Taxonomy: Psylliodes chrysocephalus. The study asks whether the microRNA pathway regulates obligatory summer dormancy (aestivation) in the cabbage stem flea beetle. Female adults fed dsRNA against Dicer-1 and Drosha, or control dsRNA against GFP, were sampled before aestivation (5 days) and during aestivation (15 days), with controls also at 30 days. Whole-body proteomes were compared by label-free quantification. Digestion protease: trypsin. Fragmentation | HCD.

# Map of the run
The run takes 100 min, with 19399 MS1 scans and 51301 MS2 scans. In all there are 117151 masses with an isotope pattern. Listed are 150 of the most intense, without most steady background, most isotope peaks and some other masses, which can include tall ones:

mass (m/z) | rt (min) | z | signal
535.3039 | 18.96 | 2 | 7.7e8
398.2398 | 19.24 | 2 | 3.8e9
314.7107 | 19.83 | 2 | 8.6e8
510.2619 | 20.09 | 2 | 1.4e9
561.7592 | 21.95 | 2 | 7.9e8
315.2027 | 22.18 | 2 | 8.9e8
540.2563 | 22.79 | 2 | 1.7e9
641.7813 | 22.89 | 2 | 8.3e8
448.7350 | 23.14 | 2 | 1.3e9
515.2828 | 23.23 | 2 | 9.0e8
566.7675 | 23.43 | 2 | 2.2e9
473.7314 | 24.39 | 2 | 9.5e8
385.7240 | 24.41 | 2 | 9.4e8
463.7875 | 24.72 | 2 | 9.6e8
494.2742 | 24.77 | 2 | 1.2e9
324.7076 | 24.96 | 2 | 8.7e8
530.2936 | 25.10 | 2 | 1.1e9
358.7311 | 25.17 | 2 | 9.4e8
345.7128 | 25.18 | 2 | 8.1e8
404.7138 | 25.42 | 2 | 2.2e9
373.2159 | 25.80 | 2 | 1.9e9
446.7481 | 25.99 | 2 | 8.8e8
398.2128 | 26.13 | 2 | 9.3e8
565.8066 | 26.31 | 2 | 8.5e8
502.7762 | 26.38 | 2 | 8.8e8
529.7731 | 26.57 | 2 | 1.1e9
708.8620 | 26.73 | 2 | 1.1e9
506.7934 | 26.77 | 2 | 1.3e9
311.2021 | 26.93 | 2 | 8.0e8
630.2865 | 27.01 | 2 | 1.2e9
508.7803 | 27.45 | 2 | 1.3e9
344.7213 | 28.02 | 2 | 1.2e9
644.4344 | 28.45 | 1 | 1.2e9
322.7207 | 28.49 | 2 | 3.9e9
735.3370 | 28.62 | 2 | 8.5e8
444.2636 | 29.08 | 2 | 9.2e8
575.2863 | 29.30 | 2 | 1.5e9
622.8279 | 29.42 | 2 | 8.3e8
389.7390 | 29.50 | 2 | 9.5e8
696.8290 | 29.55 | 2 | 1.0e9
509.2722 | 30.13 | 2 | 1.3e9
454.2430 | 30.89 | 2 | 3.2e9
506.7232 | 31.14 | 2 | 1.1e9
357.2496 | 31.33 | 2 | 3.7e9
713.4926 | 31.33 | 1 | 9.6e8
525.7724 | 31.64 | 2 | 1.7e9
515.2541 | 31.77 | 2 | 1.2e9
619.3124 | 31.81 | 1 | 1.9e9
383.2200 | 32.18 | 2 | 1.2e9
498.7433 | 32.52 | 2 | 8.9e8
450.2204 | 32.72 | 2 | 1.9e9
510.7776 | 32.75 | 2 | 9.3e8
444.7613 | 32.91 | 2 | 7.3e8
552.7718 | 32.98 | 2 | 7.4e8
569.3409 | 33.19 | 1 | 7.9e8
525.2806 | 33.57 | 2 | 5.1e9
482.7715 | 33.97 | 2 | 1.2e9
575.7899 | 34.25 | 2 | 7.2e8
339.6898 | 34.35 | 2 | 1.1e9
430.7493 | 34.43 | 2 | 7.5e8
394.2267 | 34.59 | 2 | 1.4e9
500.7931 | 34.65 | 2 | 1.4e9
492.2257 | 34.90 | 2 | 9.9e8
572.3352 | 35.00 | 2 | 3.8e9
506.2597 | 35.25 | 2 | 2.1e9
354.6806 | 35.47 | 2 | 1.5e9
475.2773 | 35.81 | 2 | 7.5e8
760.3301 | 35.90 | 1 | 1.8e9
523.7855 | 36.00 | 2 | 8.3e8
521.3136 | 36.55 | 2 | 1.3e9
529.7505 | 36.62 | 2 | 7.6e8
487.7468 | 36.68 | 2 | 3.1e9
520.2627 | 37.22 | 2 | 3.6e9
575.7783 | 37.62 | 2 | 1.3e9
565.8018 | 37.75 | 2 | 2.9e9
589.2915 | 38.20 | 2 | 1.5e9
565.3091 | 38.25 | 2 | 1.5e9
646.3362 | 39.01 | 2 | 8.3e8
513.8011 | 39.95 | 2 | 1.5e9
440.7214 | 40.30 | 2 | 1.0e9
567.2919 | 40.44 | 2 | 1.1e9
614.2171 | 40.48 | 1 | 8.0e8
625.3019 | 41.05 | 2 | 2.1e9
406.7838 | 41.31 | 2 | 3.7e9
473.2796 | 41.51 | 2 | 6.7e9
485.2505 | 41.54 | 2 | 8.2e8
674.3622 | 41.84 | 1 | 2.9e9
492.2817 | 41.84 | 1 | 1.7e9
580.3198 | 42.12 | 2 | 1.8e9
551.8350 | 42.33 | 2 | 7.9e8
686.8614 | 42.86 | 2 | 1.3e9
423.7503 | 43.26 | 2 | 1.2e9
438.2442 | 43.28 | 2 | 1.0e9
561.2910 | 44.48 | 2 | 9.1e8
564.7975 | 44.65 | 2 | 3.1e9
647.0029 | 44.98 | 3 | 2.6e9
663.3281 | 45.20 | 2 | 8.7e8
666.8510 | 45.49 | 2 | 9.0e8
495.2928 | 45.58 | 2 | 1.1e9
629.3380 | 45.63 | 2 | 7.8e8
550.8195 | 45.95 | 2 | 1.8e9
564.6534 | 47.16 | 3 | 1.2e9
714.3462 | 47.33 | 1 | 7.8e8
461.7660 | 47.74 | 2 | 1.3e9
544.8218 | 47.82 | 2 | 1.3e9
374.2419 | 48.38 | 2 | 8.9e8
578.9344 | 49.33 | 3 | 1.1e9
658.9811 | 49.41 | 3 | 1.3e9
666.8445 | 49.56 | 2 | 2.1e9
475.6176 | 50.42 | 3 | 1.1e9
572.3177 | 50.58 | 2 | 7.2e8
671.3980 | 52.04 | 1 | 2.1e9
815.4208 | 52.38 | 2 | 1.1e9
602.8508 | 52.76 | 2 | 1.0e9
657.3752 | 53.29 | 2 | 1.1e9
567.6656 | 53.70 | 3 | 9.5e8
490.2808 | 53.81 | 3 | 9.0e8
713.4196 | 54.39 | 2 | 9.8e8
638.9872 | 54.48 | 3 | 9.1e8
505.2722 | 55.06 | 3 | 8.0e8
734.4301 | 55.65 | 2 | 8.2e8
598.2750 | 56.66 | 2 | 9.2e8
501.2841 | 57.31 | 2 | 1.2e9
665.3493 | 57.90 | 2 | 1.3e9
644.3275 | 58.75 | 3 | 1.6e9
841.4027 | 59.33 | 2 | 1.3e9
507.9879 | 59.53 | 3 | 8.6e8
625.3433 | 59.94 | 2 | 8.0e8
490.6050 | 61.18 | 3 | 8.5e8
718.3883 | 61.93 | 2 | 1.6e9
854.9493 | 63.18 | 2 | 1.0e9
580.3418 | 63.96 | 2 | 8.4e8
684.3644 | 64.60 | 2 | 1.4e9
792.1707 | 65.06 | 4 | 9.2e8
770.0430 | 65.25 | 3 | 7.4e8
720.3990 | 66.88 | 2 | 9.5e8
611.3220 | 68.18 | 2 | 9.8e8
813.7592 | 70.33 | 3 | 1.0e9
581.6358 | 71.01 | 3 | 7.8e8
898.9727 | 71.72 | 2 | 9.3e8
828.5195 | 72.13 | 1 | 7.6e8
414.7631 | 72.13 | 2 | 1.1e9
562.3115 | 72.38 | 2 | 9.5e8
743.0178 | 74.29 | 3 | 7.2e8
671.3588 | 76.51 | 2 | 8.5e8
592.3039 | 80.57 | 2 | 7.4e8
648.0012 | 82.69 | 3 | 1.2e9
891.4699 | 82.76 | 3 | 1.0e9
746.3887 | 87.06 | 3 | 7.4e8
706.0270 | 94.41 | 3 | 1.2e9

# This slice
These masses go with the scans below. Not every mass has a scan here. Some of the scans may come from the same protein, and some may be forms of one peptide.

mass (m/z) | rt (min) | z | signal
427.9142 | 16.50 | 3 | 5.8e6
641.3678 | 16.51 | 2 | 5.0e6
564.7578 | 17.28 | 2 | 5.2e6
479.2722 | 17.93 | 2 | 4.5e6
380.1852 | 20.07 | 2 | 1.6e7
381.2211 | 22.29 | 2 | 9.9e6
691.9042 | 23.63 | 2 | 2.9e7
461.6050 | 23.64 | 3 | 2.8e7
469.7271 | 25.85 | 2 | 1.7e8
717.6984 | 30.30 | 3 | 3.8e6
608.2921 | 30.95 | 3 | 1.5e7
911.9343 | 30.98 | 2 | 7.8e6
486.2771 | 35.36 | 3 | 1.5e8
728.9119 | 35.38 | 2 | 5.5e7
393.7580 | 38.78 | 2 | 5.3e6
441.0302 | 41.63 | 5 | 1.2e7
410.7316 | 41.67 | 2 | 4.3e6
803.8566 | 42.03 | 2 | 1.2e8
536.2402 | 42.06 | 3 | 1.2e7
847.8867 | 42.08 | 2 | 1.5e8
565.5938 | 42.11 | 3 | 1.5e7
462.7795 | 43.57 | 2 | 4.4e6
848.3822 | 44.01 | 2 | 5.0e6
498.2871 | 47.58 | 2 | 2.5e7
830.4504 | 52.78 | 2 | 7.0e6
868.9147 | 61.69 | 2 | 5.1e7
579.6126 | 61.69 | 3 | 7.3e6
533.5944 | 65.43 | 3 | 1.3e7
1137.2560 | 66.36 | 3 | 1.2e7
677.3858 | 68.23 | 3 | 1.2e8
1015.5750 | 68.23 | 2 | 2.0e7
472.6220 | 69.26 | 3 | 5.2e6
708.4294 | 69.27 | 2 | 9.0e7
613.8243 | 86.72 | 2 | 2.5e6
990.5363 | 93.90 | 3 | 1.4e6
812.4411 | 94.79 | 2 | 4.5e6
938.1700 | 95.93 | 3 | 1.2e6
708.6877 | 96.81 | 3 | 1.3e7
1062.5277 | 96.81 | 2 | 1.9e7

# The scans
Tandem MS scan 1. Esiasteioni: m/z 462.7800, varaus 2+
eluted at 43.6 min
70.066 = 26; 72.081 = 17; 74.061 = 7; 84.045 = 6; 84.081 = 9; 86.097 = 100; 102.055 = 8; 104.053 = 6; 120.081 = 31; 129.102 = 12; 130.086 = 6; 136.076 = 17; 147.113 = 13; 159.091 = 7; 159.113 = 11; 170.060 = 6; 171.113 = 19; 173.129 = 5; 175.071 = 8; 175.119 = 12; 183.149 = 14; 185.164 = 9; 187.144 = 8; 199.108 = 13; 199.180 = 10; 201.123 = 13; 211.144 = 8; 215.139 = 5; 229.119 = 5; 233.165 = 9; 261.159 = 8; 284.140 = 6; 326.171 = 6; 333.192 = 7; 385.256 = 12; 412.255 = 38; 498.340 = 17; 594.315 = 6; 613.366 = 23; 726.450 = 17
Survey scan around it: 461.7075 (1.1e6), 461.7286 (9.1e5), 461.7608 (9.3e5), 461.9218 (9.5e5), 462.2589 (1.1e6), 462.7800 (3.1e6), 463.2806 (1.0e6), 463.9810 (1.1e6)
Annotated peaks:
86.097  imm. L/I
412.255  y7^2+
70.066  imm. P
613.366  y5
171.113  a2
498.340  y4
726.450  y6
183.149  internal PL-CO
199.108  b2
201.123  internal LD-CO
385.256  y3
175.119  y1
211.144  internal PL
74.061  a1
326.171  internal PLD
229.119  internal LD
Likeliest peptide: TPLDLPIR - firm, 99%
Source protein: Endosome-associated-trafficking regulator 1 (PSYICH_LOCUS6293, A0A9P0CVA9)

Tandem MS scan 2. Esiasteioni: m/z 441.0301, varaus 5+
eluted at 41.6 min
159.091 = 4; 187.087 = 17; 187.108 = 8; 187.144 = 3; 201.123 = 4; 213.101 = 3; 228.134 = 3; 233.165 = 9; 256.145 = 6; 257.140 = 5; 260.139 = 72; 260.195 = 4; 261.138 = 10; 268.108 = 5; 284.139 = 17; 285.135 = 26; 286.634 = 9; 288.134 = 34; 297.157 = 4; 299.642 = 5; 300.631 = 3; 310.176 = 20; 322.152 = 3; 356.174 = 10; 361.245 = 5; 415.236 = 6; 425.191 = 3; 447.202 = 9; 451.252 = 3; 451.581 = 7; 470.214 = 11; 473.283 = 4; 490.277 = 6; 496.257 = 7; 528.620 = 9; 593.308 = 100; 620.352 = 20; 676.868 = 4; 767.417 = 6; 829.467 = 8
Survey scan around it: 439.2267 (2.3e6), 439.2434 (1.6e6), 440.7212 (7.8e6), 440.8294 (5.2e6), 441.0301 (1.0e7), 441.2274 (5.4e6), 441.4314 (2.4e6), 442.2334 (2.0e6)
Annotated peaks:
285.135  b2
470.214  b4
356.174  b3
528.620  y13^3+
829.467  y7
415.236  y7^2+
490.277  y12^3+
257.140  a2
361.245  y3
676.868  y11-NH3^2+
260.195  y2
300.631  b5-NH3^2+
Likeliest peptide: FHANFDVQHFKPEEITIK at M+1 - good, 90%
Source protein: SHSP domain-containing protein (PSYICH_LOCUS5132, A0A9P0GBV1)

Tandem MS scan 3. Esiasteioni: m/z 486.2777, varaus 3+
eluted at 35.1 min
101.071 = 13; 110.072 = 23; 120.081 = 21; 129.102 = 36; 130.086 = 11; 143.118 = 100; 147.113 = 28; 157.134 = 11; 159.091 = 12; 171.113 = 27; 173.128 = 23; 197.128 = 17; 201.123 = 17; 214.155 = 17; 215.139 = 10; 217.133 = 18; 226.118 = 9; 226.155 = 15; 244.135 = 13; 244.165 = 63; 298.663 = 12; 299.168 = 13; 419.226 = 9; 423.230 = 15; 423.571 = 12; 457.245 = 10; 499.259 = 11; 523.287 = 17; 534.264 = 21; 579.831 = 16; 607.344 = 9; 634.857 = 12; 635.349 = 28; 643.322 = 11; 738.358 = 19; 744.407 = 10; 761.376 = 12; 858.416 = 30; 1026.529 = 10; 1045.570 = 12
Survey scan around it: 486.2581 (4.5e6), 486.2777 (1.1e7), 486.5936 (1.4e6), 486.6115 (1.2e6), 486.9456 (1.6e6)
Annotated peaks:
143.118  a2
244.165  y2
129.102  y1-H2O
635.349  y11-NH3^2+
147.113  y1
171.113  b2
110.072  imm. H
173.128  internal LS-CO
523.287  y9^2+
197.128  internal LT-H2O
201.123  internal LS
579.831  y10^2+
423.230  y7^2+
226.155  y2-H2O
101.071  imm. Q
299.168  b3
1045.570  y9
634.857  y11-H2O^2+
130.086  y1-NH3
744.407  y6
215.139  internal LT
607.344  y5
Likeliest peptide: AVQLSLTHSYLPK - firm, 99%
Source protein: Cytochrome b-c1 complex subunit 7 (PSYICH_LOCUS14193, A0A9P0GG24)

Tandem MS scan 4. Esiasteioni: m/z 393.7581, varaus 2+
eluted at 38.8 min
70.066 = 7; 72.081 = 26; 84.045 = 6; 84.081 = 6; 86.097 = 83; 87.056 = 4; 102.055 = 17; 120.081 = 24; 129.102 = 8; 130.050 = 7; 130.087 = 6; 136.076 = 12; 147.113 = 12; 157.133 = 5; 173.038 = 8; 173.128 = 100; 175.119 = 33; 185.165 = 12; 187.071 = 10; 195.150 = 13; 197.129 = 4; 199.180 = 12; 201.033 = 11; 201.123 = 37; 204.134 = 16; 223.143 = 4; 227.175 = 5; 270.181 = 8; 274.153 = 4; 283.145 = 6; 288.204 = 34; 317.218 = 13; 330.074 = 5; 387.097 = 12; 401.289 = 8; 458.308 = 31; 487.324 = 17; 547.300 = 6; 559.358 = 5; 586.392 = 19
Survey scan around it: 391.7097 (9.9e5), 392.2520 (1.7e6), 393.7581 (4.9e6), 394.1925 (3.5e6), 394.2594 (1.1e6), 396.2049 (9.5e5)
Annotated peaks:
173.128  a2
86.097  imm. L/I
201.123  b2
72.081  imm. V
586.392  y6
487.324  y5
204.134  y2
317.218  y3
147.113  y1
199.180  internal IL-CO
129.102  y1-H2O
270.181  internal LVG
84.081  imm. K-NH3
130.087  y1-NH3
227.175  internal IL
Likeliest peptide: SLVGILGK - tentative, 60%; or SIVGLIGK - speculative, 35%
I/L variants: identical fragment masses.
Source protein: Fatty acid-binding protein, muscle (PSYICH_LOCUS9855, A0A9P0D148)

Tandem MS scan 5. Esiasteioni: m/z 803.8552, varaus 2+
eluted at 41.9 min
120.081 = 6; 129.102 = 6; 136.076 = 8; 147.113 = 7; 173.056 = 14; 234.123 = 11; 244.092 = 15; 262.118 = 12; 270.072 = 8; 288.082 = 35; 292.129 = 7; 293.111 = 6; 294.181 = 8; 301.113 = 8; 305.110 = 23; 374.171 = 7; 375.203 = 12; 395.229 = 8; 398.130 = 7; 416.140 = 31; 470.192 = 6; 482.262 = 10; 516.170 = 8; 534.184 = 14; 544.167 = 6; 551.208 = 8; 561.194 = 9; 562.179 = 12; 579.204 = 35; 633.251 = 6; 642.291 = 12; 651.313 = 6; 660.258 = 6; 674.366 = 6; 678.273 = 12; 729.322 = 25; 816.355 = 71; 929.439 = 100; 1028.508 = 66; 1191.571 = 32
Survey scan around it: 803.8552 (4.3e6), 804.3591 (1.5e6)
Annotated peaks:
929.439  y8
816.355  y7
1028.508  y9
288.082  b3
579.204  b5
1191.571  y10
416.140  b4
729.322  y6
244.092  internal DQ
173.056  b2
642.291  y5
678.273  b6
562.179  b5-NH3
482.262  y4
561.194  b5-H2O
270.072  b3-H2O
551.208  a5
136.076  imm. Y
395.229  y3
294.181  y2
301.113  internal GDQ
398.130  b4-H2O
292.129  internal QY
147.113  y1
651.313  y11-H2O^2+
660.258  b6-H2O
120.081  imm. F
129.102  y1-H2O
Likeliest peptide: DGDQYVLSSC[Carbamidomethyl]STFK - firm, 99%
Source protein: Fatty acid-binding protein, muscle (PSYICH_LOCUS9855, A0A9P0D148)

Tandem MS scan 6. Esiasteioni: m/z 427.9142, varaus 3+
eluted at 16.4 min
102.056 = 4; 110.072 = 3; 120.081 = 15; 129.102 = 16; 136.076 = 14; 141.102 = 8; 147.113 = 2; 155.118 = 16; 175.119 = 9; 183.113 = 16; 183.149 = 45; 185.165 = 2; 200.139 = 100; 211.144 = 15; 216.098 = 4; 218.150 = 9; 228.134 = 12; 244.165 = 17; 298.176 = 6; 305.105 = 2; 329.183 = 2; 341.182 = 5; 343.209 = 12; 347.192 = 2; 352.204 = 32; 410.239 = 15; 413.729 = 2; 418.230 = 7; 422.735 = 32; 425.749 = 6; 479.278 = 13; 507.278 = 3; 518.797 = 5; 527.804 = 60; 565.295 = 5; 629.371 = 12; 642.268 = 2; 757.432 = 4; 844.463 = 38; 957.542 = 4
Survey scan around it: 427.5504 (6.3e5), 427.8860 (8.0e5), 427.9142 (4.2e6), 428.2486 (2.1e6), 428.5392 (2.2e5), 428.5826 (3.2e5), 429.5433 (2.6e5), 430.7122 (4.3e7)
Annotated peaks:
200.139  a2
527.804  y10^2+
183.149  internal IP-CO
844.463  y8
352.204  y10^3+
422.735  y8^2+
211.144  internal IP
479.278  y9^2+
228.134  b2
343.209  y3
629.371  y6
175.119  y1
298.176  internal PIS
518.797  b10^2+
216.098  internal SQ
957.542  y9
757.432  y7
413.729  y8-H2O^2+
329.183  internal ISQ
Likeliest peptide: NIPISQTGKPAR - firm, 99%
Source protein: SHSP domain-containing protein (PSYICH_LOCUS5132, A0A9P0GBV1)

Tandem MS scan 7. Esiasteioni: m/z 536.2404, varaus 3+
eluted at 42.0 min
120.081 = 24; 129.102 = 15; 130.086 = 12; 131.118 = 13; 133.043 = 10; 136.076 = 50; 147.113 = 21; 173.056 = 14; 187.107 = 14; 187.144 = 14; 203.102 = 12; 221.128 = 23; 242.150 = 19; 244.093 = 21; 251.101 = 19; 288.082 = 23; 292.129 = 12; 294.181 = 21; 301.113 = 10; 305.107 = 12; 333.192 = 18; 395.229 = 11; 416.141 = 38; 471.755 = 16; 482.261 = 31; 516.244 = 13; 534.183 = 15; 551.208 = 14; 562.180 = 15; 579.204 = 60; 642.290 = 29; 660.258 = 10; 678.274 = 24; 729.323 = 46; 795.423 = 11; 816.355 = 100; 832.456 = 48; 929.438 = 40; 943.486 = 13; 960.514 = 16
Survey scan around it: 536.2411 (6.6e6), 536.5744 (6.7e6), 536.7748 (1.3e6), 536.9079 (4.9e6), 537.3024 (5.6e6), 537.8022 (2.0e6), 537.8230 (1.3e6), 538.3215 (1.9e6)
Same neutral mass as scan 5, in a different charge state and at about the same time. Shared peaks include that scan's y1, y2, y3, y4, y5, y6, y7 and y8.
Annotated peaks:
816.355  y7
579.204  b5
136.076  imm. Y
729.323  y6
929.438  y8
416.141  b4
482.261  y4
642.290  y5
678.274  b6
120.081  imm. F
288.082  b3
294.181  y2
147.113  y1
244.093  internal DQ
129.102  y1-H2O
562.180  b5-NH3
173.056  b2
551.208  a5
292.129  internal QY
130.086  y1-NH3
395.229  y3
133.043  imm. C(cam)
660.258  b6-H2O
301.113  internal GDQ
Likeliest peptide: DGDQYVLSSC[Carbamidomethyl]STFK - firm, 99%
Source protein: Fatty acid-binding protein, muscle (PSYICH_LOCUS9855, A0A9P0D148)

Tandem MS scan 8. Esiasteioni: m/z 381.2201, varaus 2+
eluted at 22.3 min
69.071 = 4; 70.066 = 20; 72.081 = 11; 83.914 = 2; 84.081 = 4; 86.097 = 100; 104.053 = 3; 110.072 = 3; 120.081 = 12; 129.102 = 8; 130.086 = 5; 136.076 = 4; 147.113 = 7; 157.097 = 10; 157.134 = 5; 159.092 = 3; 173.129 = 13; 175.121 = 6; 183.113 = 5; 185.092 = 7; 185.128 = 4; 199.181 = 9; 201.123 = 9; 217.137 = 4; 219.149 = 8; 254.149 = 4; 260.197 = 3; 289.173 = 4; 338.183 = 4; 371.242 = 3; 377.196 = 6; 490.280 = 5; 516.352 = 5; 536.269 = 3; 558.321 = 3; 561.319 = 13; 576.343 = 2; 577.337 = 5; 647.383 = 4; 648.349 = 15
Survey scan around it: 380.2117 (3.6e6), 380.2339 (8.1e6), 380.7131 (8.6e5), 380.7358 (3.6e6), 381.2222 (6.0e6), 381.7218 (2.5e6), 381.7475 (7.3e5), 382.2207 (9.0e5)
Annotated peaks:
86.097  imm. L/I
648.349  y6
561.319  y5
173.129  a2
201.123  b2
377.196  y3
175.121  y1
183.113  b2-H2O
490.280  y4
157.134  internal AL-CO
254.149  b3-H2O
185.128  internal AL
104.053  imm. M
Likeliest peptide: ISALMAR - firm, 99%
Source protein: Calcium channel flower (PSYICH_LOCUS10275, A0A9P0D3N0)

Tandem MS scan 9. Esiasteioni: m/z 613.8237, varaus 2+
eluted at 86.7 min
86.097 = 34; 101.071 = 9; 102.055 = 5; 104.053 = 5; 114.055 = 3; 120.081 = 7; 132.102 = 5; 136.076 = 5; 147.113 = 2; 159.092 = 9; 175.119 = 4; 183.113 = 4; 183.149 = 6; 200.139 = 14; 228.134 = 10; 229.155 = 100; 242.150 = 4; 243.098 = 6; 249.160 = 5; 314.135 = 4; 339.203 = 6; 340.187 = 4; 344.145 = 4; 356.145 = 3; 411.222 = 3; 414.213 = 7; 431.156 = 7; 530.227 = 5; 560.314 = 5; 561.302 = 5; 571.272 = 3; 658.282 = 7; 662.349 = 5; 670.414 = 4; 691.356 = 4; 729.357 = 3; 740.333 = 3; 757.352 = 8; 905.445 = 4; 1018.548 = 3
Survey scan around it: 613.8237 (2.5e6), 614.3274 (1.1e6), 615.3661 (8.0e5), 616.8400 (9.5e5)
Annotated peaks:
229.155  y2
86.097  imm. L/I
200.139  a2
228.134  b2
101.071  imm. Q
159.092  imm. W
757.352  b6
658.282  b5
414.213  b3
431.156  internal WDE
339.203  y3-H2O
132.102  y1
102.055  imm. E
530.227  internal WDEV
242.150  internal IQ
340.187  y3-NH3
344.145  internal DEV
729.357  a6
Likeliest peptide: NLWDEVIQPL - firm, 99%
Source protein: SHSP domain-containing protein (PSYICH_LOCUS5132, A0A9P0GBV1)

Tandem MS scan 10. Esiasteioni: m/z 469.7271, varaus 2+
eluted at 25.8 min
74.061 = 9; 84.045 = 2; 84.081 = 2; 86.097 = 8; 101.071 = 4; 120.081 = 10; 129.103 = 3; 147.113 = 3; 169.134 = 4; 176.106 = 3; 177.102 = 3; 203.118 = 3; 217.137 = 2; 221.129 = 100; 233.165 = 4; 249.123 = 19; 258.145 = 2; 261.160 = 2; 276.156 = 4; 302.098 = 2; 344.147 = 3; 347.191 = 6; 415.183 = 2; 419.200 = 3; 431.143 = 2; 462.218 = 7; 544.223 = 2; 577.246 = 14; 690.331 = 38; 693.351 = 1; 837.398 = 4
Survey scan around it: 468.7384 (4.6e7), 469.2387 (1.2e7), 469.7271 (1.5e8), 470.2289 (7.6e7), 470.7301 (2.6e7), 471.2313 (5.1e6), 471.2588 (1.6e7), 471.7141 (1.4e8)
Annotated peaks: no assignments
Likeliest peptide: none found

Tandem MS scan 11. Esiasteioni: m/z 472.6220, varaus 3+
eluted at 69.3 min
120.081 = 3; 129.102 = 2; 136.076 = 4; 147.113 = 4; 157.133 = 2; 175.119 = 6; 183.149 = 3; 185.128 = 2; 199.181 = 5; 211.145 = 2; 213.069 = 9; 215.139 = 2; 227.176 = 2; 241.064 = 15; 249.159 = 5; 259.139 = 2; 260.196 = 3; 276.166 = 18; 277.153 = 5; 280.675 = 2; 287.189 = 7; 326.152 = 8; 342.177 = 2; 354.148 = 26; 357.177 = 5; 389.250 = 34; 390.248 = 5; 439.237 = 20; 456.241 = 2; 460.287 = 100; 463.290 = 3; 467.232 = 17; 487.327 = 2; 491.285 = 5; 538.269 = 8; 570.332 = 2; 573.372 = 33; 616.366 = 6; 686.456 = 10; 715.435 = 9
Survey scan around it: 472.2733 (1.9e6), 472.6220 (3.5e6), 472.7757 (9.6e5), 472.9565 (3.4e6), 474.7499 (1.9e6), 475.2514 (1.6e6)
Annotated peaks:
715.435  y6
616.366  y5
491.285  b4
249.159  a2
277.153  b2
147.113  y1
136.076  imm. Y
260.196  y2
463.290  y8^2+
129.102  y1-H2O
487.327  y4
570.332  b5-H2O
Likeliest peptide: LYLTPIVEQVIK - good, 90%
Source protein: Cytochrome b-c1 complex subunit 7 (PSYICH_LOCUS14193, A0A9P0GG24)

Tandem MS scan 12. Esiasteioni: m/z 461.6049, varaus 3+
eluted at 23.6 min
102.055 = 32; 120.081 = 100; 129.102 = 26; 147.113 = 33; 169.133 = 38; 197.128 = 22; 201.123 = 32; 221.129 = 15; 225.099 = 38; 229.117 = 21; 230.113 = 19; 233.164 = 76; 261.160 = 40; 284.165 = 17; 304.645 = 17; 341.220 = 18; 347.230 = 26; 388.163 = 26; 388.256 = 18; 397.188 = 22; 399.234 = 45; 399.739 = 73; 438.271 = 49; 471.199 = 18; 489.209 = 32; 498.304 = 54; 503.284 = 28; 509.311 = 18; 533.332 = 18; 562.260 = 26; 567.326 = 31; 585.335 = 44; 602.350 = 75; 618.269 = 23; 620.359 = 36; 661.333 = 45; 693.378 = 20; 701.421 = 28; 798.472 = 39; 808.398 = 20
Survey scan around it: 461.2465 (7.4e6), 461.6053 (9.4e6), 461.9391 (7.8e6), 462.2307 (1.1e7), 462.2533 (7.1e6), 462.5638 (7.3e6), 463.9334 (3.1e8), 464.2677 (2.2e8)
Annotated peaks:
120.081  b3-H2O^2+
602.350  y5
399.739  y7^2+
498.304  b6
399.234  b5
585.335  b7
798.472  y7
169.133  internal PV-CO
147.113  y1
201.123  internal DL-CO
567.326  b7-H2O
503.284  y4
701.421  y6
129.102  y1-H2O
197.128  internal PV
229.117  internal DL
388.256  y3
284.165  b7-H2O^2+
Likeliest peptide: KAGAAVSPVVDLQK - firm, 99%
Source protein: Fatty acid-binding protein, muscle (PSYICH_LOCUS9855, A0A9P0D148)

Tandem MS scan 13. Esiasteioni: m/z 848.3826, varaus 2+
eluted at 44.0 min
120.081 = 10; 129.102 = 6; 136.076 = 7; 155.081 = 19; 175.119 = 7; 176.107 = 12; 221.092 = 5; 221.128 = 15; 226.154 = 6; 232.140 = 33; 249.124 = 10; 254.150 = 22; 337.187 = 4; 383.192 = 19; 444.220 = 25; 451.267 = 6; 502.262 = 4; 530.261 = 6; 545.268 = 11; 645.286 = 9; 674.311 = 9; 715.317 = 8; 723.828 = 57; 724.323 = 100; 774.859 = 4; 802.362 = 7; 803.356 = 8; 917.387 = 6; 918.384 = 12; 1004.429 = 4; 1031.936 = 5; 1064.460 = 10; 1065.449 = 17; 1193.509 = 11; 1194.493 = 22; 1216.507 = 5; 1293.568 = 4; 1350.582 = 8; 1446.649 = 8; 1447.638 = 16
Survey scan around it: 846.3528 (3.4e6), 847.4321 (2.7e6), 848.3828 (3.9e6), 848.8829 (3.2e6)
Annotated peaks:
724.323  y13^2+
232.140  y2
444.220  y4
1194.493  y10
254.150  internal PGV
155.081  internal PG
383.192  internal PGVE
1065.449  y9
1447.638  y13
221.128  a2
918.384  y8
545.268  y5
120.081  imm. F
249.124  b2
645.286  internal PGVEFD
674.311  y6
1350.582  y12
803.356  y7
715.317  y13-H2O^2+
175.119  y1
530.261  internal PGVEF
1293.568  y11
502.262  b5
1004.429  b9-H2O
Likeliest peptide: FTPGVEFDQ[Deamidated]ETPDGR - firm, 98%
Source protein: Fatty acid-binding protein, muscle (PSYICH_LOCUS9855, A0A9P0D148)

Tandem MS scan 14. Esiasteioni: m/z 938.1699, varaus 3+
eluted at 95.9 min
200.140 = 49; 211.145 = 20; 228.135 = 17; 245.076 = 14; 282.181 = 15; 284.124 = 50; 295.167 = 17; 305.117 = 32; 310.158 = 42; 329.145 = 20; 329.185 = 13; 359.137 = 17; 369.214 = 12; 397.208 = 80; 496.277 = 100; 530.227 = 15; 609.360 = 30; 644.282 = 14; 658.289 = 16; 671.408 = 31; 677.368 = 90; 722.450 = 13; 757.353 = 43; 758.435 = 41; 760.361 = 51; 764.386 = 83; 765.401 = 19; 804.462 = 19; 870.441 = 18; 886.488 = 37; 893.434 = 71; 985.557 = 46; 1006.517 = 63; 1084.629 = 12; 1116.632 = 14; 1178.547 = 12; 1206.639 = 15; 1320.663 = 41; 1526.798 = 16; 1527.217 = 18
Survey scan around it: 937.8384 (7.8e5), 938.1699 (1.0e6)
Annotated peaks:
677.368  y5
764.386  y6
893.434  y7
1006.517  y8
200.140  a2
757.353  b6
1320.663  y11
870.441  b7
228.135  b2
658.289  b5
1206.639  y10
530.227  internal WDEV
282.181  internal PLA
Likeliest peptide: NLWDEVIQPLALVNSLLESPEYLR at M+1 - good, 90%
Source protein: SHSP domain-containing protein (PSYICH_LOCUS5132, A0A9P0GBV1)

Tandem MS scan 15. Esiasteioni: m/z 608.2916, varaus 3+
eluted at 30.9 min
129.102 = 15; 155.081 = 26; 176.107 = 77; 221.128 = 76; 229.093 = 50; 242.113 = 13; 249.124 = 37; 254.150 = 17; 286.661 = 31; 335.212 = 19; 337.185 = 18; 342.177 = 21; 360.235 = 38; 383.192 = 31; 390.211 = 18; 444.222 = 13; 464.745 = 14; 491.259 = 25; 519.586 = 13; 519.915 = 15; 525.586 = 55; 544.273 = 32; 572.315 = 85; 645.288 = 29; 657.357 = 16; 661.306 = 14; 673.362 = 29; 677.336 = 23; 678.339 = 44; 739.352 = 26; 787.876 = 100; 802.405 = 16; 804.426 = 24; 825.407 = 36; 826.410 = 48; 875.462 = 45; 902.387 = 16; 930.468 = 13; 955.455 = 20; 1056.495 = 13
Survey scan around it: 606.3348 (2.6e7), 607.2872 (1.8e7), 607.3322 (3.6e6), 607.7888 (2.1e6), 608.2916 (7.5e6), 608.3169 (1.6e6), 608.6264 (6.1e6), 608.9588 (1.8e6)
Against scan 13, this peptide measures about 127.10 Da heavier. Recurring here: that scan's b2. Shifted by that mass, divided by the ion's charge: scan 13's y7 to 930.468 (y8 here), y13^2+ to 787.876 (y14^2+ here).
Annotated peaks:
787.876  y14^2+
572.315  y5
221.128  a2
525.586  y14^3+
360.235  y3
249.124  b2
286.661  y5^2+
383.192  internal PGVE
673.362  y6
645.288  internal PGVEFD
739.352  y13^2+
337.185  y6^2+
254.150  internal PGV
802.405  y7
129.102  y1-H2O
661.306  y11^2+
930.468  y8
Likeliest peptide: FTPGVEFDQETPDGRK - firm, 99%
Source protein: Fatty acid-binding protein, muscle (PSYICH_LOCUS9855, A0A9P0D148)

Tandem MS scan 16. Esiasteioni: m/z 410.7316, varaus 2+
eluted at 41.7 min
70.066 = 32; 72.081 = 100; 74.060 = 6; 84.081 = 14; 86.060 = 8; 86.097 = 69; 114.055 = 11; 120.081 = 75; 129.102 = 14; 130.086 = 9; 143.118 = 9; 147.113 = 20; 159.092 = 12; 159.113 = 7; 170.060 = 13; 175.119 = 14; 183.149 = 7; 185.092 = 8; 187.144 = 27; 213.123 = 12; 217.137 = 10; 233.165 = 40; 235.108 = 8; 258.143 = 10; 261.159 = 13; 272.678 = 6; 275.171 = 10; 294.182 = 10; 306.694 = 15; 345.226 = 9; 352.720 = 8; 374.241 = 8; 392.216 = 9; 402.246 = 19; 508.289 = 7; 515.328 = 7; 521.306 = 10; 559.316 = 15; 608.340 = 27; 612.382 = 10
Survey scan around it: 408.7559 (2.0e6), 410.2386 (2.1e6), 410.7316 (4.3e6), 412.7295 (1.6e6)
Annotated peaks:
72.081  imm. V
120.081  imm. F
608.340  y5
147.113  y1
129.102  y1-H2O
84.081  imm. K-NH3
261.159  y4^2+
213.123  b2
114.055  b1
258.143  y2-NH3
275.171  y2
521.306  y4
130.086  y1-NH3
374.241  y3
235.108  internal SF
86.060  a1
Likeliest peptide: [Acetyl]-AVSFVQK - firm, 99%
Source protein: Cytochrome b-c1 complex subunit 7 (PSYICH_LOCUS14193, A0A9P0GG24)

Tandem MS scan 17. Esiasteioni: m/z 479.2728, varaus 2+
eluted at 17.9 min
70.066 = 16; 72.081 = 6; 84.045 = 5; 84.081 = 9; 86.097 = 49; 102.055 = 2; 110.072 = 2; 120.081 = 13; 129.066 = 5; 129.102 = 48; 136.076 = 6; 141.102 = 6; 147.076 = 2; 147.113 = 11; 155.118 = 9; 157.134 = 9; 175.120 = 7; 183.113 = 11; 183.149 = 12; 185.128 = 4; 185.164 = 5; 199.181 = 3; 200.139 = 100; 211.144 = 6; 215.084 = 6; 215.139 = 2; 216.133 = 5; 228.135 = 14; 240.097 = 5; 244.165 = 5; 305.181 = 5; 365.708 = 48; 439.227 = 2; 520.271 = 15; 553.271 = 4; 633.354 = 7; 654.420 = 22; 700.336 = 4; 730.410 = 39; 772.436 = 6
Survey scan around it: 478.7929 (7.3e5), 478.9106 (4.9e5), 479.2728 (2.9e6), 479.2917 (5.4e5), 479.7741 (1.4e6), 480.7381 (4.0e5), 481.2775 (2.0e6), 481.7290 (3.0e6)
Against scan 6, this peptide measures about 324.19 Da lighter. The peaks in common include that scan's b2. Moved by the same mass, divided by the ion's charge: scan 6's y6 to 305.181 (y3 here), y8 to 520.271 (y5 here), y9 to 633.354 (y6 here), y10^2+ to 365.708 (y7^2+ here).
Annotated peaks:
200.139  a2
86.097  imm. L/I
365.708  y7^2+
129.102  y1-H2O
730.410  y7
70.066  imm. P
520.271  y5
228.135  b2
183.149  internal IP-CO
147.113  y1
84.081  imm. K-NH3
633.354  y6
211.144  internal IP
305.181  y3
84.045  imm. Q-NH3
Likeliest peptide: NIPISQTGK - firm, 99%
Source protein: SHSP domain-containing protein (PSYICH_LOCUS5132, A0A9P0GBV1)

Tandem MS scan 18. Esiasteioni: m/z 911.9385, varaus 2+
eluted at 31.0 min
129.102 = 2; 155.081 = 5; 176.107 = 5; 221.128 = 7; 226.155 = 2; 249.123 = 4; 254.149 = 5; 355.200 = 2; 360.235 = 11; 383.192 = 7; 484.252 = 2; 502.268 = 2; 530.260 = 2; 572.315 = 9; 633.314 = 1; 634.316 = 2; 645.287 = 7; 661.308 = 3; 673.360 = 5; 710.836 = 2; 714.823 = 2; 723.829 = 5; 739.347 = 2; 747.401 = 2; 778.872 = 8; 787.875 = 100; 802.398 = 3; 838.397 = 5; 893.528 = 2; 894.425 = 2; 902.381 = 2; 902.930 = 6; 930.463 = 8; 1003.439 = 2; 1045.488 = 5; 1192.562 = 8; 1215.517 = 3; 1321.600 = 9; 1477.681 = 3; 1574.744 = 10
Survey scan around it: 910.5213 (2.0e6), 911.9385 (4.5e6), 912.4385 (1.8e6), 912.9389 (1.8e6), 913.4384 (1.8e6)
The same neutral mass as scan 15, at another charge and at about the same time. The peaks in common include scan 15's y3, y5, y6, y7, y8, y11^2+, y13^2+ and y14^2+.
Annotated peaks:
787.875  y14^2+
360.235  y3
1574.744  y14
572.315  y5
1321.600  y11
778.872  y14-H2O^2+
1192.562  y10
930.463  y8
383.192  internal PGVE
221.128  a2
645.287  internal PGVEFD
902.930  precursor-H2O^2+
673.360  y6
254.149  internal PGV
838.397  y15^2+
1045.488  y9
155.081  internal PG
249.123  b2
802.398  y7
1477.681  y13
661.308  y11^2+
739.347  y13^2+
530.260  internal PGVEF
1003.439  b9-H2O
710.836  y12^2+
129.102  y1-H2O
484.252  b5-H2O
502.268  b5
355.200  internal TPGV
Likeliest peptide: FTPGVEFDQETPDGRK - firm, 99%
Source protein: Fatty acid-binding protein, muscle (PSYICH_LOCUS9855, A0A9P0D148)

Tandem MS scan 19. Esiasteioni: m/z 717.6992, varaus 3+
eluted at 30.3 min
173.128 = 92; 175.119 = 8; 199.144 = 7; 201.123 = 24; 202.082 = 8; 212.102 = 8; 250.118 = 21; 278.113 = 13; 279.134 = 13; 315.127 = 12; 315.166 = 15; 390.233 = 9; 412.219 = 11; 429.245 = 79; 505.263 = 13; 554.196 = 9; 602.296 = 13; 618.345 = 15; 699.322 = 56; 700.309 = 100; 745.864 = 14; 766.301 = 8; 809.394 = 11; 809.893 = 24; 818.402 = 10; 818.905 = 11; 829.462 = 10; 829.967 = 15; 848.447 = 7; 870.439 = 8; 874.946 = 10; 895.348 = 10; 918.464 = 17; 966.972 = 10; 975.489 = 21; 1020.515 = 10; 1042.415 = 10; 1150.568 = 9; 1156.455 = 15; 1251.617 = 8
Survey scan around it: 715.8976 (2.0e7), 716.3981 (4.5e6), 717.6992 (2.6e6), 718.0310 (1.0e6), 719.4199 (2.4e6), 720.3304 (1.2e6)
Annotated peaks:
173.128  a2
201.123  b2
809.893  y14-NH3^2+
975.489  y17^2+
918.464  y16^2+
315.166  b3
618.345  y5
745.864  y13-NH3^2+
505.263  y4
818.905  y14^2+ iso1
809.394  y14-H2O^2+
874.946  y15^2+
966.972  y17-NH3^2+
818.402  y14^2+
390.233  y3
1150.568  y10
1251.617  y11
202.082  internal NS
848.447  y7
Likeliest peptide: SLNSLQQQTSSQMVLDKDK at M+1 - firm, 99%
Source protein: SHSP domain-containing protein (PSYICH_LOCUS5132, A0A9P0GBV1)

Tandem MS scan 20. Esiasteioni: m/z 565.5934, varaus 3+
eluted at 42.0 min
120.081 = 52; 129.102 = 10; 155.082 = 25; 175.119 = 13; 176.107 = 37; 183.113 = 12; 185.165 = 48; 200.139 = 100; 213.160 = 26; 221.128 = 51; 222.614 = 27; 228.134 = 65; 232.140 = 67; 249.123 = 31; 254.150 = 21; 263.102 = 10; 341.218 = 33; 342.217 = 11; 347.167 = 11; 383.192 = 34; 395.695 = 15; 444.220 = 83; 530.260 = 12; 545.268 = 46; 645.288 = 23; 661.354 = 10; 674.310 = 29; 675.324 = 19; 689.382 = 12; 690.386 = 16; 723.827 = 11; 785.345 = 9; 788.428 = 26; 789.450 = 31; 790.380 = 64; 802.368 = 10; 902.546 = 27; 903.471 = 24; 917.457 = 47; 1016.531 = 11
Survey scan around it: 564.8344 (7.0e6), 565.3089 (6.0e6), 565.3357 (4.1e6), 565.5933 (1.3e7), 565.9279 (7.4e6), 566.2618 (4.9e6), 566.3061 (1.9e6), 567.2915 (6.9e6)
Compared with scan 13, this peptide measures about 0.99 Da lighter. The peaks in common include scan 13's b2, y1, y2, y4, y5 and y6. Shifted by that mass, divided by the ion's charge: that scan's y7 to 802.368, y13^2+ to 723.827.
Annotated peaks:
444.220  y4
232.140  y2
120.081  imm. F
221.128  a2
545.268  y5
383.192  internal PGVE
249.123  b2
674.310  y6
222.614  y4^2+
645.288  internal PGVEFD
254.150  internal PGV
175.119  y1
530.260  internal PGVEF
347.167  y3
723.827  y13^2+
802.368  y7
785.345  y7-NH3
Likeliest peptide: FTPGVEFDQETPDGR - firm, 99%
Source protein: Fatty acid-binding protein, muscle (PSYICH_LOCUS9855, A0A9P0D148)

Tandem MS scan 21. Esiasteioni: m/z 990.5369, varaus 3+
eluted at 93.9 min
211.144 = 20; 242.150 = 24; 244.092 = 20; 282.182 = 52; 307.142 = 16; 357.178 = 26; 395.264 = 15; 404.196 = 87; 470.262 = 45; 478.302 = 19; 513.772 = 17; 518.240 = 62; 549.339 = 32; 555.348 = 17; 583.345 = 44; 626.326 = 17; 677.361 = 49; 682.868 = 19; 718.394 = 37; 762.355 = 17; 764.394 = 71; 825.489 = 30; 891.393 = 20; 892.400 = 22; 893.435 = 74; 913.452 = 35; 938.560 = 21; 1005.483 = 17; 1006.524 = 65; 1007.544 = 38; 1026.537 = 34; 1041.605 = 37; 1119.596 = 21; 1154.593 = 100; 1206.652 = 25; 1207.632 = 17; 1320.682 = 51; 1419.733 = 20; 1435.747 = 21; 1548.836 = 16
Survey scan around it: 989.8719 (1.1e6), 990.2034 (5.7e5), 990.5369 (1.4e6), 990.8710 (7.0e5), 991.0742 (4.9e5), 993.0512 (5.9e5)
Annotated peaks:
1154.593  b9
893.435  y7
764.394  y6
1006.524  y8
282.182  internal PLA
1320.682  y11
677.361  y5
470.262  internal EVIQ
718.394  b12^2+
913.452  b7
1026.537  b8
242.150  internal IQ
1119.596  y9
211.144  internal PL
682.868  b11^2+
626.326  b10^2+
513.772  b8^2+
395.264  internal PLAL
Likeliest peptide: RNLWDEVIQPLALVNSLLESPEYLR at M+2 - firm, 99%
Source protein: SHSP domain-containing protein (PSYICH_LOCUS5132, A0A9P0GBV1)

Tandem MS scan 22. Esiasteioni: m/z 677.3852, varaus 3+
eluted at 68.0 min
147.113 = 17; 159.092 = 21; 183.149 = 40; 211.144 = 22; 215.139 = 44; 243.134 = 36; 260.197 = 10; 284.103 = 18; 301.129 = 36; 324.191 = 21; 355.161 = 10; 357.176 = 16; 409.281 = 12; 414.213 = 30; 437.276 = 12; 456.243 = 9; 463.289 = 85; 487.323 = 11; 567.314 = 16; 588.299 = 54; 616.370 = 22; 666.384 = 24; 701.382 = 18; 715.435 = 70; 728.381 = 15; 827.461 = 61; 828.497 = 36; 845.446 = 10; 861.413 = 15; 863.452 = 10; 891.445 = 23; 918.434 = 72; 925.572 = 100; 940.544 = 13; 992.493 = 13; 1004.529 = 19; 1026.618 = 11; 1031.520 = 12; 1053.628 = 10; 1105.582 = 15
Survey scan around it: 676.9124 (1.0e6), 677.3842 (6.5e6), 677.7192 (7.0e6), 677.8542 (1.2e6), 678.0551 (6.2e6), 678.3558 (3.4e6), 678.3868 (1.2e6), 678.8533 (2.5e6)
Compared with scan 11, this peptide measures about 614.29 Da heavier. Recurring here: scan 11's y1, y2, y4, y5, y6 and y8^2+. Moved by the same mass: scan 11's b2 to 891.445 (b7 here), b4 to 1105.582 (b9 here).
Annotated peaks:
925.572  y8
463.289  y8^2+
715.435  y6
215.139  a2
183.149  internal PI-CO
243.134  b2
666.384  internal PIVEQV
891.445  b7
211.144  internal PI
616.370  y5
1004.529  b8
147.113  y1
567.314  internal PIVEQ
357.176  internal VEQ
728.381  b6
1105.582  b9
487.323  y4
1026.618  y9
863.452  a7
260.197  y2
456.243  internal VEQV
Likeliest peptide: LEEDKLYLTPIVEQVIK - firm, 99%
Source protein: Cytochrome b-c1 complex subunit 7 (PSYICH_LOCUS14193, A0A9P0GG24)
Another precursor seems to contribute: WNLLPNIDLQK (2+), giving b2 301.129, b3 414.213, y7 827.461, y8 940.544, y9 1053.628

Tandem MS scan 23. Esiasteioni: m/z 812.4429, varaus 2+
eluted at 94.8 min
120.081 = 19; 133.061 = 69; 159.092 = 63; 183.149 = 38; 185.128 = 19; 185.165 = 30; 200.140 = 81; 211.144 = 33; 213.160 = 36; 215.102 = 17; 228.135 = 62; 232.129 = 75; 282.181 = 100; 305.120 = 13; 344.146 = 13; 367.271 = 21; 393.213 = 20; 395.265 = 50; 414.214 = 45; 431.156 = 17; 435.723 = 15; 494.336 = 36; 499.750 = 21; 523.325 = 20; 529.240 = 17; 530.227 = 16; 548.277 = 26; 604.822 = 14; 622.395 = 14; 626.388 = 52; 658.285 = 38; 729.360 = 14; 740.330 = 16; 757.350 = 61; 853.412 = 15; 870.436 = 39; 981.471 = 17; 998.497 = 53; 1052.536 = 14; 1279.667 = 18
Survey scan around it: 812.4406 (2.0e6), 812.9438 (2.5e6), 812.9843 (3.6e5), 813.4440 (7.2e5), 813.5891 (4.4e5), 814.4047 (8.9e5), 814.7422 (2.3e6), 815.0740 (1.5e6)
Against scan 9, this peptide measures about 397.24 Da heavier. Shared peaks include that scan's b2, b3, b5 and b6. Moved by the same mass: that scan's y2 to 626.388 (y6 here).
Annotated peaks:
282.181  internal PLA
200.140  a2
232.129  y2
133.061  y1
159.092  imm. W
228.135  b2
757.350  b6
998.497  b8
626.388  y6
395.265  internal PLAL
414.214  b3
870.436  b7
183.149  internal PL-CO
658.285  b5
213.160  internal VI
494.336  internal PLALV
211.144  internal PL
185.165  internal VI-CO
185.128  internal LA
1279.667  b11
431.156  internal WDE
215.102  y2-NH3
529.240  b4
981.471  b8-NH3
530.227  internal WDEV
740.330  b6-NH3
853.412  b7-NH3
729.360  a6
344.146  internal DEV
Likeliest peptide: NLWDEVIQPLALVN - firm, 99%
Source protein: SHSP domain-containing protein (PSYICH_LOCUS5132, A0A9P0GBV1)

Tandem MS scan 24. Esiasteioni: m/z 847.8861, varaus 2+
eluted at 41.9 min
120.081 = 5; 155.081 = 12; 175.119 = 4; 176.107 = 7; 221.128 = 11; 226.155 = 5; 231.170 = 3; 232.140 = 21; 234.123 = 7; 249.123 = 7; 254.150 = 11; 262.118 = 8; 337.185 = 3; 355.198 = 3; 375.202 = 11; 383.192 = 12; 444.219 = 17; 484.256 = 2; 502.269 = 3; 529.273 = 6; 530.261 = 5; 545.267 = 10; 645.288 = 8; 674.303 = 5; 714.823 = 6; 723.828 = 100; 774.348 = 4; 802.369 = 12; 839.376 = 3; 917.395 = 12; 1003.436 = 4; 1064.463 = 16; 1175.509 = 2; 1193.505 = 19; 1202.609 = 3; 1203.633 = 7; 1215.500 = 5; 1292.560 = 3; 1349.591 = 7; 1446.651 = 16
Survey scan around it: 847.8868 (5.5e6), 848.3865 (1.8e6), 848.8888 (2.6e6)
The same neutral mass as scan 20, in a different charge state and at about the same time. The peaks in common include scan 20's b2, y1, y2, y4, y5, y7 and y13^2+.
Annotated peaks:
723.828  y13^2+
232.140  y2
1193.505  y10
444.219  y4
1064.463  y9
1446.651  y13
917.395  y8
383.192  internal PGVE
155.081  internal PG
802.369  y7
221.128  a2
254.150  internal PGV
545.267  y5
645.288  internal PGVEFD
1349.591  y12
249.123  b2
714.823  y13-H2O^2+
120.081  imm. F
530.261  internal PGVEF
774.348  y14^2+
175.119  y1
355.198  internal TPGV
839.376  precursor-NH3^2+
502.269  b5
484.256  b5-H2O
Likeliest peptide: FTPGVEFDQETPDGR - firm, 99%
Source protein: Fatty acid-binding protein, muscle (PSYICH_LOCUS9855, A0A9P0D148)

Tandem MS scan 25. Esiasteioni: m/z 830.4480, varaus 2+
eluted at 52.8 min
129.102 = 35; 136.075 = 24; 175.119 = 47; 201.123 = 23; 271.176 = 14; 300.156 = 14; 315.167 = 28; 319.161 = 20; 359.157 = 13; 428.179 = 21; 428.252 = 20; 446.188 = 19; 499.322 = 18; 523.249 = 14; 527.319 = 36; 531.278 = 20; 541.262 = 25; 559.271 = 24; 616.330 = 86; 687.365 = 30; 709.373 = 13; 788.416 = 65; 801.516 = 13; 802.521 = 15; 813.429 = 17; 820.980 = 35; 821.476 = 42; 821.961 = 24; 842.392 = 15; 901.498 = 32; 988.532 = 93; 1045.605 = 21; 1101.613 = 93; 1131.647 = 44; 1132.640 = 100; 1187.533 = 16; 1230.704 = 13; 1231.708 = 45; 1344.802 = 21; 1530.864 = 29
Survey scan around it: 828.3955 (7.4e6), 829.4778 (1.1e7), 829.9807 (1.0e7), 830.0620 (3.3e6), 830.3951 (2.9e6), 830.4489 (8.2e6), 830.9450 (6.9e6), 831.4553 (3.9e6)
Annotated peaks:
1101.613  y11
988.532  y10
616.330  y6
788.416  y8
129.102  y1-H2O
901.498  y9
687.365  y7
541.262  b6-H2O
559.271  b6
201.123  b2
531.278  a6
319.161  y3
359.157  internal SDGV
Likeliest peptide: LSSDGVLSITAPTVGDK - firm, 99%
Source protein: SHSP domain-containing protein (PSYICH_LOCUS5132, A0A9P0GBV1)

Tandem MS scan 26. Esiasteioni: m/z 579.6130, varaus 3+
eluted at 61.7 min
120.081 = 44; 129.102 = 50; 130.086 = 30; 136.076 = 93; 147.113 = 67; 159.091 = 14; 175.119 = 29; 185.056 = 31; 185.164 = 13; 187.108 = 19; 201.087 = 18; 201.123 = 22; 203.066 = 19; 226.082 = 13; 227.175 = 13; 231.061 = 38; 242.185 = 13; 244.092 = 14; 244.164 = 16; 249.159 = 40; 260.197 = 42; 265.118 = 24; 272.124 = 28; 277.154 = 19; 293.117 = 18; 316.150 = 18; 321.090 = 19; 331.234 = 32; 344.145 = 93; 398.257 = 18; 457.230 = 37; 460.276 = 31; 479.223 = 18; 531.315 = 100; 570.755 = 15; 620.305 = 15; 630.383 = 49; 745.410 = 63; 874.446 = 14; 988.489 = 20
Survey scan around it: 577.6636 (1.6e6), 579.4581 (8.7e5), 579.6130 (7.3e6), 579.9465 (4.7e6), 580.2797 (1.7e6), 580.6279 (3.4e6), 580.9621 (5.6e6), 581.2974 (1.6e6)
Annotated peaks:
531.315  y5
344.145  b3
136.076  imm. Y
147.113  y1
745.410  y7
129.102  y1-H2O
630.383  y6
260.197  y2
249.159  internal LY-CO
231.061  b2
457.230  b4
331.234  y3
460.276  y4
130.086  y1-NH3
272.124  internal AEA
988.489  y9
203.066  a2
277.154  internal LY
316.150  a3
201.087  internal AE
244.092  internal EN
874.446  y8
242.185  y2-H2O
227.175  internal IL
226.082  internal EN-H2O
Likeliest peptide: DDILYENEDVAEALK - firm, 99%
Source protein: Cytochrome b-c1 complex subunit 7 (PSYICH_LOCUS14193, A0A9P0GG24)

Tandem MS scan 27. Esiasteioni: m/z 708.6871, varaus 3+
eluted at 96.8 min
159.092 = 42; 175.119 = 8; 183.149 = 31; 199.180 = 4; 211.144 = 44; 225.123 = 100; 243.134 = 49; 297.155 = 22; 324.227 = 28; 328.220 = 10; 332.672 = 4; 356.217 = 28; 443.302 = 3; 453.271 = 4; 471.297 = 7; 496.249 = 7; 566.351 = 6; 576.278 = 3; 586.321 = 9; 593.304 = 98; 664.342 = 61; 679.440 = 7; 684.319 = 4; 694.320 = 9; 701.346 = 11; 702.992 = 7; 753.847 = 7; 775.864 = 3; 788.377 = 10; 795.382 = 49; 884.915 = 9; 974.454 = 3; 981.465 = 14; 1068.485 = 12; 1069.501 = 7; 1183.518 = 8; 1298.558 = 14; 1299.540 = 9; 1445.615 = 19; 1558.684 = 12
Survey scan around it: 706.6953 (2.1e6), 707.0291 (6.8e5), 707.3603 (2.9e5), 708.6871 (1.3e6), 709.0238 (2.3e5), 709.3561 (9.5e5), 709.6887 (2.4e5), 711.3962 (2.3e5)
Annotated peaks:
225.123  b2-H2O
593.304  y5
664.342  y6
795.382  y7
243.134  b2
211.144  internal LP
159.092  imm. W
183.149  internal LP-CO
356.217  b3
324.227  internal LLP
297.155  y5^2+
1445.615  y12
1298.558  y11
981.465  y8
1558.684  y13
1068.485  y9
701.346  internal PLLFDD
328.220  a3
586.321  internal PLLFD
884.915  y15^2+
1183.518  y10
175.119  y1
471.297  internal PLLF
679.440  b6
496.249  y4
566.351  b5
453.271  b4
332.672  y6^2+
576.278  y5-NH3
Likeliest peptide: [Acetyl]-SLLPLLFDDSWMAPSYAR - firm, 99%
Source protein: SHSP domain-containing protein (PSYICH_LOCUS5132, A0A9P0GBV1)

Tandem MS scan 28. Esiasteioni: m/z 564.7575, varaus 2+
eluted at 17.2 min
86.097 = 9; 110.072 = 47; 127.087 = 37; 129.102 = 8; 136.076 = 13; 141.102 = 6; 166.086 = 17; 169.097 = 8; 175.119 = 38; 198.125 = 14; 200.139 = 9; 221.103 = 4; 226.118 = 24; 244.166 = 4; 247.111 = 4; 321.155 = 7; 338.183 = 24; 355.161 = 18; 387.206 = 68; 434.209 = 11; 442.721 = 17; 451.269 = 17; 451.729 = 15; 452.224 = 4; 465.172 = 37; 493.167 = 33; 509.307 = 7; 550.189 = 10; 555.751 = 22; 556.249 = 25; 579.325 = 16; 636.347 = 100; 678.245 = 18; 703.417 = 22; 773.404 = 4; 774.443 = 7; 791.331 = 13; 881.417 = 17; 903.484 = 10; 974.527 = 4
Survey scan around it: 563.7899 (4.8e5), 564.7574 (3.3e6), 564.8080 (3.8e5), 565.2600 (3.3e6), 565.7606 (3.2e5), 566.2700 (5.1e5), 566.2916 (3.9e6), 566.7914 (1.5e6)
Annotated peaks:
636.347  y5
387.206  y6^2+
110.072  imm. H
175.119  y1
465.172  a4
493.167  b4
556.249  precursor-NH3^2+
338.183  y2
555.751  precursor-H2O^2+
678.245  b6
451.269  y3
442.721  y7-H2O^2+
579.325  y4
451.729  y7^2+
791.331  b7
136.076  imm. Y
550.189  b5
86.097  imm. L/I
321.155  y2-NH3
773.404  y6
Likeliest peptide: [Gln->pyro-Glu]-QDEHGQIYR - firm, 99%
Source protein: SHSP domain-containing protein (PSYICH_LOCUS5132, A0A9P0GBV1)

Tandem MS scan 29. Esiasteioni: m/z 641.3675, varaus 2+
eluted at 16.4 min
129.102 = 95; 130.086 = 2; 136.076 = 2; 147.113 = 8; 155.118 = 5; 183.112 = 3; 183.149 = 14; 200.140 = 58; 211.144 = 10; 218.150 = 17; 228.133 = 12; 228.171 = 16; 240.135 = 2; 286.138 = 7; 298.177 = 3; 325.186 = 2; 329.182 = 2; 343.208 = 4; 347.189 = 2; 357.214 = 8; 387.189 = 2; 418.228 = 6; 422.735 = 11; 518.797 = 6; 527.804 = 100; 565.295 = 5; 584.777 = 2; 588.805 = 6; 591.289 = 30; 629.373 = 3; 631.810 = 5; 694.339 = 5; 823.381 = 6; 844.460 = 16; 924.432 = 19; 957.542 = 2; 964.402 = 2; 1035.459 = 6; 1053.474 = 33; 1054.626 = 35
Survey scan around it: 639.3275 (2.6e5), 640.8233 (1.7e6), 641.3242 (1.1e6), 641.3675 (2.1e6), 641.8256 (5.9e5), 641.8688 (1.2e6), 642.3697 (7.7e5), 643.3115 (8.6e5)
Same neutral mass as scan 6, at another charge and at about the same time. Shared peaks include that scan's b2, b10^2+, y3, y6, y8, y8^2+, y9 and y10^2+.
Annotated peaks:
527.804  y10^2+
200.140  a2
844.460  y8
228.133  b2
422.735  y8^2+
518.797  b10^2+
343.208  y3
298.177  internal PIS
629.373  y6
957.542  y9
329.182  internal ISQ
325.186  b3
Likeliest peptide: NIPISQTGKPAR - firm, 98%
Source protein: SHSP domain-containing protein (PSYICH_LOCUS5132, A0A9P0GBV1)

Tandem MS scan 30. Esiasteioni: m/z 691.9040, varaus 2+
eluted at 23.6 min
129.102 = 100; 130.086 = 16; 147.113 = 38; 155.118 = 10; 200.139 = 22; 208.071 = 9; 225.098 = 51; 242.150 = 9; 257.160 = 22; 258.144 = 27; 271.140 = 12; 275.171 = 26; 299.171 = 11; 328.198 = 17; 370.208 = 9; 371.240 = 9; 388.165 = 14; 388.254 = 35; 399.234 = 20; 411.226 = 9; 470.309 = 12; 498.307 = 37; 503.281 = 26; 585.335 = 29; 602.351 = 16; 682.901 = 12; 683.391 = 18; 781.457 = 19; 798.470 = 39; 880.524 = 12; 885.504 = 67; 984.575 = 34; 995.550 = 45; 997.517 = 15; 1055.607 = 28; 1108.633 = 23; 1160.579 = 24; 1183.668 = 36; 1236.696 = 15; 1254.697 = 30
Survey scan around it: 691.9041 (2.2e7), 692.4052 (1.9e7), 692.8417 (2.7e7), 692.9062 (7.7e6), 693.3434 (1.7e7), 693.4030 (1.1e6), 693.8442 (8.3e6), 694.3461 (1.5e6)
Same neutral mass as scan 12, in a different charge state and at about the same time. The peaks in common include that scan's b5, b6, b7, y1, y3, y4, y5 and y7.
Annotated peaks:
129.102  y1-H2O
885.504  y8
995.550  b11
798.470  y7
147.113  y1
498.307  b6
1183.668  y12
388.254  y3
984.575  y9
1254.697  y13
585.335  b7
1055.607  y10
258.144  y2-NH3
275.171  y2
503.281  y4
1108.633  b12
257.160  b3
200.139  b2
399.234  b5
781.457  b9
683.391  precursor-NH3^2+
328.198  b4
130.086  y1-NH3
602.351  y5
1236.696  b13
682.901  precursor-H2O^2+
470.309  a6
880.524  b10
271.140  internal AGAA
299.171  internal GAAV
411.226  internal PVVD
242.150  internal LQ
371.240  a5
Likeliest peptide: KAGAAVSPVVDLQK - firm, 99%
Source protein: Fatty acid-binding protein, muscle (PSYICH_LOCUS9855, A0A9P0D148)

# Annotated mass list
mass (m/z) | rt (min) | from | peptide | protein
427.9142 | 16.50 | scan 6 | NIPISQTGKPAR | SHSP domain-containing protein (A0A9P0GBV1)
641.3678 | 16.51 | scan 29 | NIPISQTGKPAR | SHSP domain-containing protein (A0A9P0GBV1)
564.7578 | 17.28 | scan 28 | [Gln->pyro-Glu]-QDEHGQIYR | SHSP domain-containing protein (A0A9P0GBV1)
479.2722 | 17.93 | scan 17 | NIPISQTGK | SHSP domain-containing protein (A0A9P0GBV1)
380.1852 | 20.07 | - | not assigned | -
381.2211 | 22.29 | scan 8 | ISALMAR | Calcium channel flower (A0A9P0D3N0)
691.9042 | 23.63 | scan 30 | KAGAAVSPVVDLQK | Fatty acid-binding protein, muscle (A0A9P0D148)
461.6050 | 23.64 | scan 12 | KAGAAVSPVVDLQK | Fatty acid-binding protein, muscle (A0A9P0D148)
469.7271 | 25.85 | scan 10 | not assigned | -
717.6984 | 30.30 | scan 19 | SLNSLQQQTSSQMVLDKDK at M+1 | SHSP domain-containing protein (A0A9P0GBV1)
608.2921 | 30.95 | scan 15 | FTPGVEFDQETPDGRK | Fatty acid-binding protein, muscle (A0A9P0D148)
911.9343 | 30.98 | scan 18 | FTPGVEFDQETPDGRK | Fatty acid-binding protein, muscle (A0A9P0D148)
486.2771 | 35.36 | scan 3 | AVQLSLTHSYLPK | Cytochrome b-c1 complex subunit 7 (A0A9P0GG24)
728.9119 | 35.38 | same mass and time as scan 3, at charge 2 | AVQLSLTHSYLPK | Cytochrome b-c1 complex subunit 7 (A0A9P0GG24)
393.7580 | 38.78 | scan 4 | SLVGILGK (I or L uncertain) | Fatty acid-binding protein, muscle (A0A9P0D148)
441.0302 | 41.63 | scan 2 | FHANFDVQHFKPEEITIK at M+1 | SHSP domain-containing protein (A0A9P0GBV1)
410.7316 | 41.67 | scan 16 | [Acetyl]-AVSFVQK | Cytochrome b-c1 complex subunit 7 (A0A9P0GG24)
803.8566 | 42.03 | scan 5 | DGDQYVLSSC[Carbamidomethyl]STFK | Fatty acid-binding protein, muscle (A0A9P0D148)
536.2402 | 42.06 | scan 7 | DGDQYVLSSC[Carbamidomethyl]STFK | Fatty acid-binding protein, muscle (A0A9P0D148)
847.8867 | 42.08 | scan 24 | FTPGVEFDQETPDGR | Fatty acid-binding protein, muscle (A0A9P0D148)
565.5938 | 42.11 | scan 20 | FTPGVEFDQETPDGR | Fatty acid-binding protein, muscle (A0A9P0D148)
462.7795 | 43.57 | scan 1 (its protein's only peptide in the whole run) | TPLDLPIR | Endosome-associated-trafficking regulator 1 (A0A9P0CVA9) (rests on one peptide)
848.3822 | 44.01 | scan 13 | FTPGVEFDQ[Deamidated]ETPDGR | Fatty acid-binding protein, muscle (A0A9P0D148)
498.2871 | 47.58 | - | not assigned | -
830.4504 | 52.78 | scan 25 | LSSDGVLSITAPTVGDK | SHSP domain-containing protein (A0A9P0GBV1)
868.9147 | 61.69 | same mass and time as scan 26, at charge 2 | DDILYENEDVAEALK | Cytochrome b-c1 complex subunit 7 (A0A9P0GG24)
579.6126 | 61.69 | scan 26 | DDILYENEDVAEALK | Cytochrome b-c1 complex subunit 7 (A0A9P0GG24)
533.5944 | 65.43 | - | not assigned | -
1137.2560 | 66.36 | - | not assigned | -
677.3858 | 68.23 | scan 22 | LEEDKLYLTPIVEQVIK | Cytochrome b-c1 complex subunit 7 (A0A9P0GG24)
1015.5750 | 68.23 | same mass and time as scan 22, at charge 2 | LEEDKLYLTPIVEQVIK | Cytochrome b-c1 complex subunit 7 (A0A9P0GG24)
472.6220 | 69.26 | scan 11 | LYLTPIVEQVIK | Cytochrome b-c1 complex subunit 7 (A0A9P0GG24)
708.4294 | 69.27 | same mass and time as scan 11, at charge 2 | LYLTPIVEQVIK | Cytochrome b-c1 complex subunit 7 (A0A9P0GG24)
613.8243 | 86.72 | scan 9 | NLWDEVIQPL | SHSP domain-containing protein (A0A9P0GBV1)
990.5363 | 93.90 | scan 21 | RNLWDEVIQPLALVNSLLESPEYLR at M+2 | SHSP domain-containing protein (A0A9P0GBV1)
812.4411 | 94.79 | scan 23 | NLWDEVIQPLALVN | SHSP domain-containing protein (A0A9P0GBV1)
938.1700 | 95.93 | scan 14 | NLWDEVIQPLALVNSLLESPEYLR at M+1 | SHSP domain-containing protein (A0A9P0GBV1)
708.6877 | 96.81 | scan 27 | [Acetyl]-SLLPLLFDDSWMAPSYAR | SHSP domain-containing protein (A0A9P0GBV1)
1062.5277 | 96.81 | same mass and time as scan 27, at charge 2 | [Acetyl]-SLLPLLFDDSWMAPSYAR | SHSP domain-containing protein (A0A9P0GBV1)

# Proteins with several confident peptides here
- Scans 2, 6, 9, 14, 17, 19, 21, 23, 25, 27, 28 and 29: 11 peptides of SHSP domain-containing protein (PSYICH_LOCUS5132, A0A9P0GBV1). These scans cover residues 2-19, 25-86, 103-111, 132-148 and 152-163 of its 178 residues.
- Scans 3, 11, 16, 22 and 26: 5 peptides of Cytochrome b-c1 complex subunit 7 (PSYICH_LOCUS14193, A0A9P0GG24). These scans cover residues 2-8, 33-47, 64-76 and 82-98 of its 110 residues.
- Scans 4, 5, 7, 12, 13, 15, 18, 20, 24 and 30: 5 peptides of Fatty acid-binding protein, muscle (PSYICH_LOCUS9855, A0A9P0D148). These scans cover residues 2-9, 34-61 and 67-82 of its 136 residues.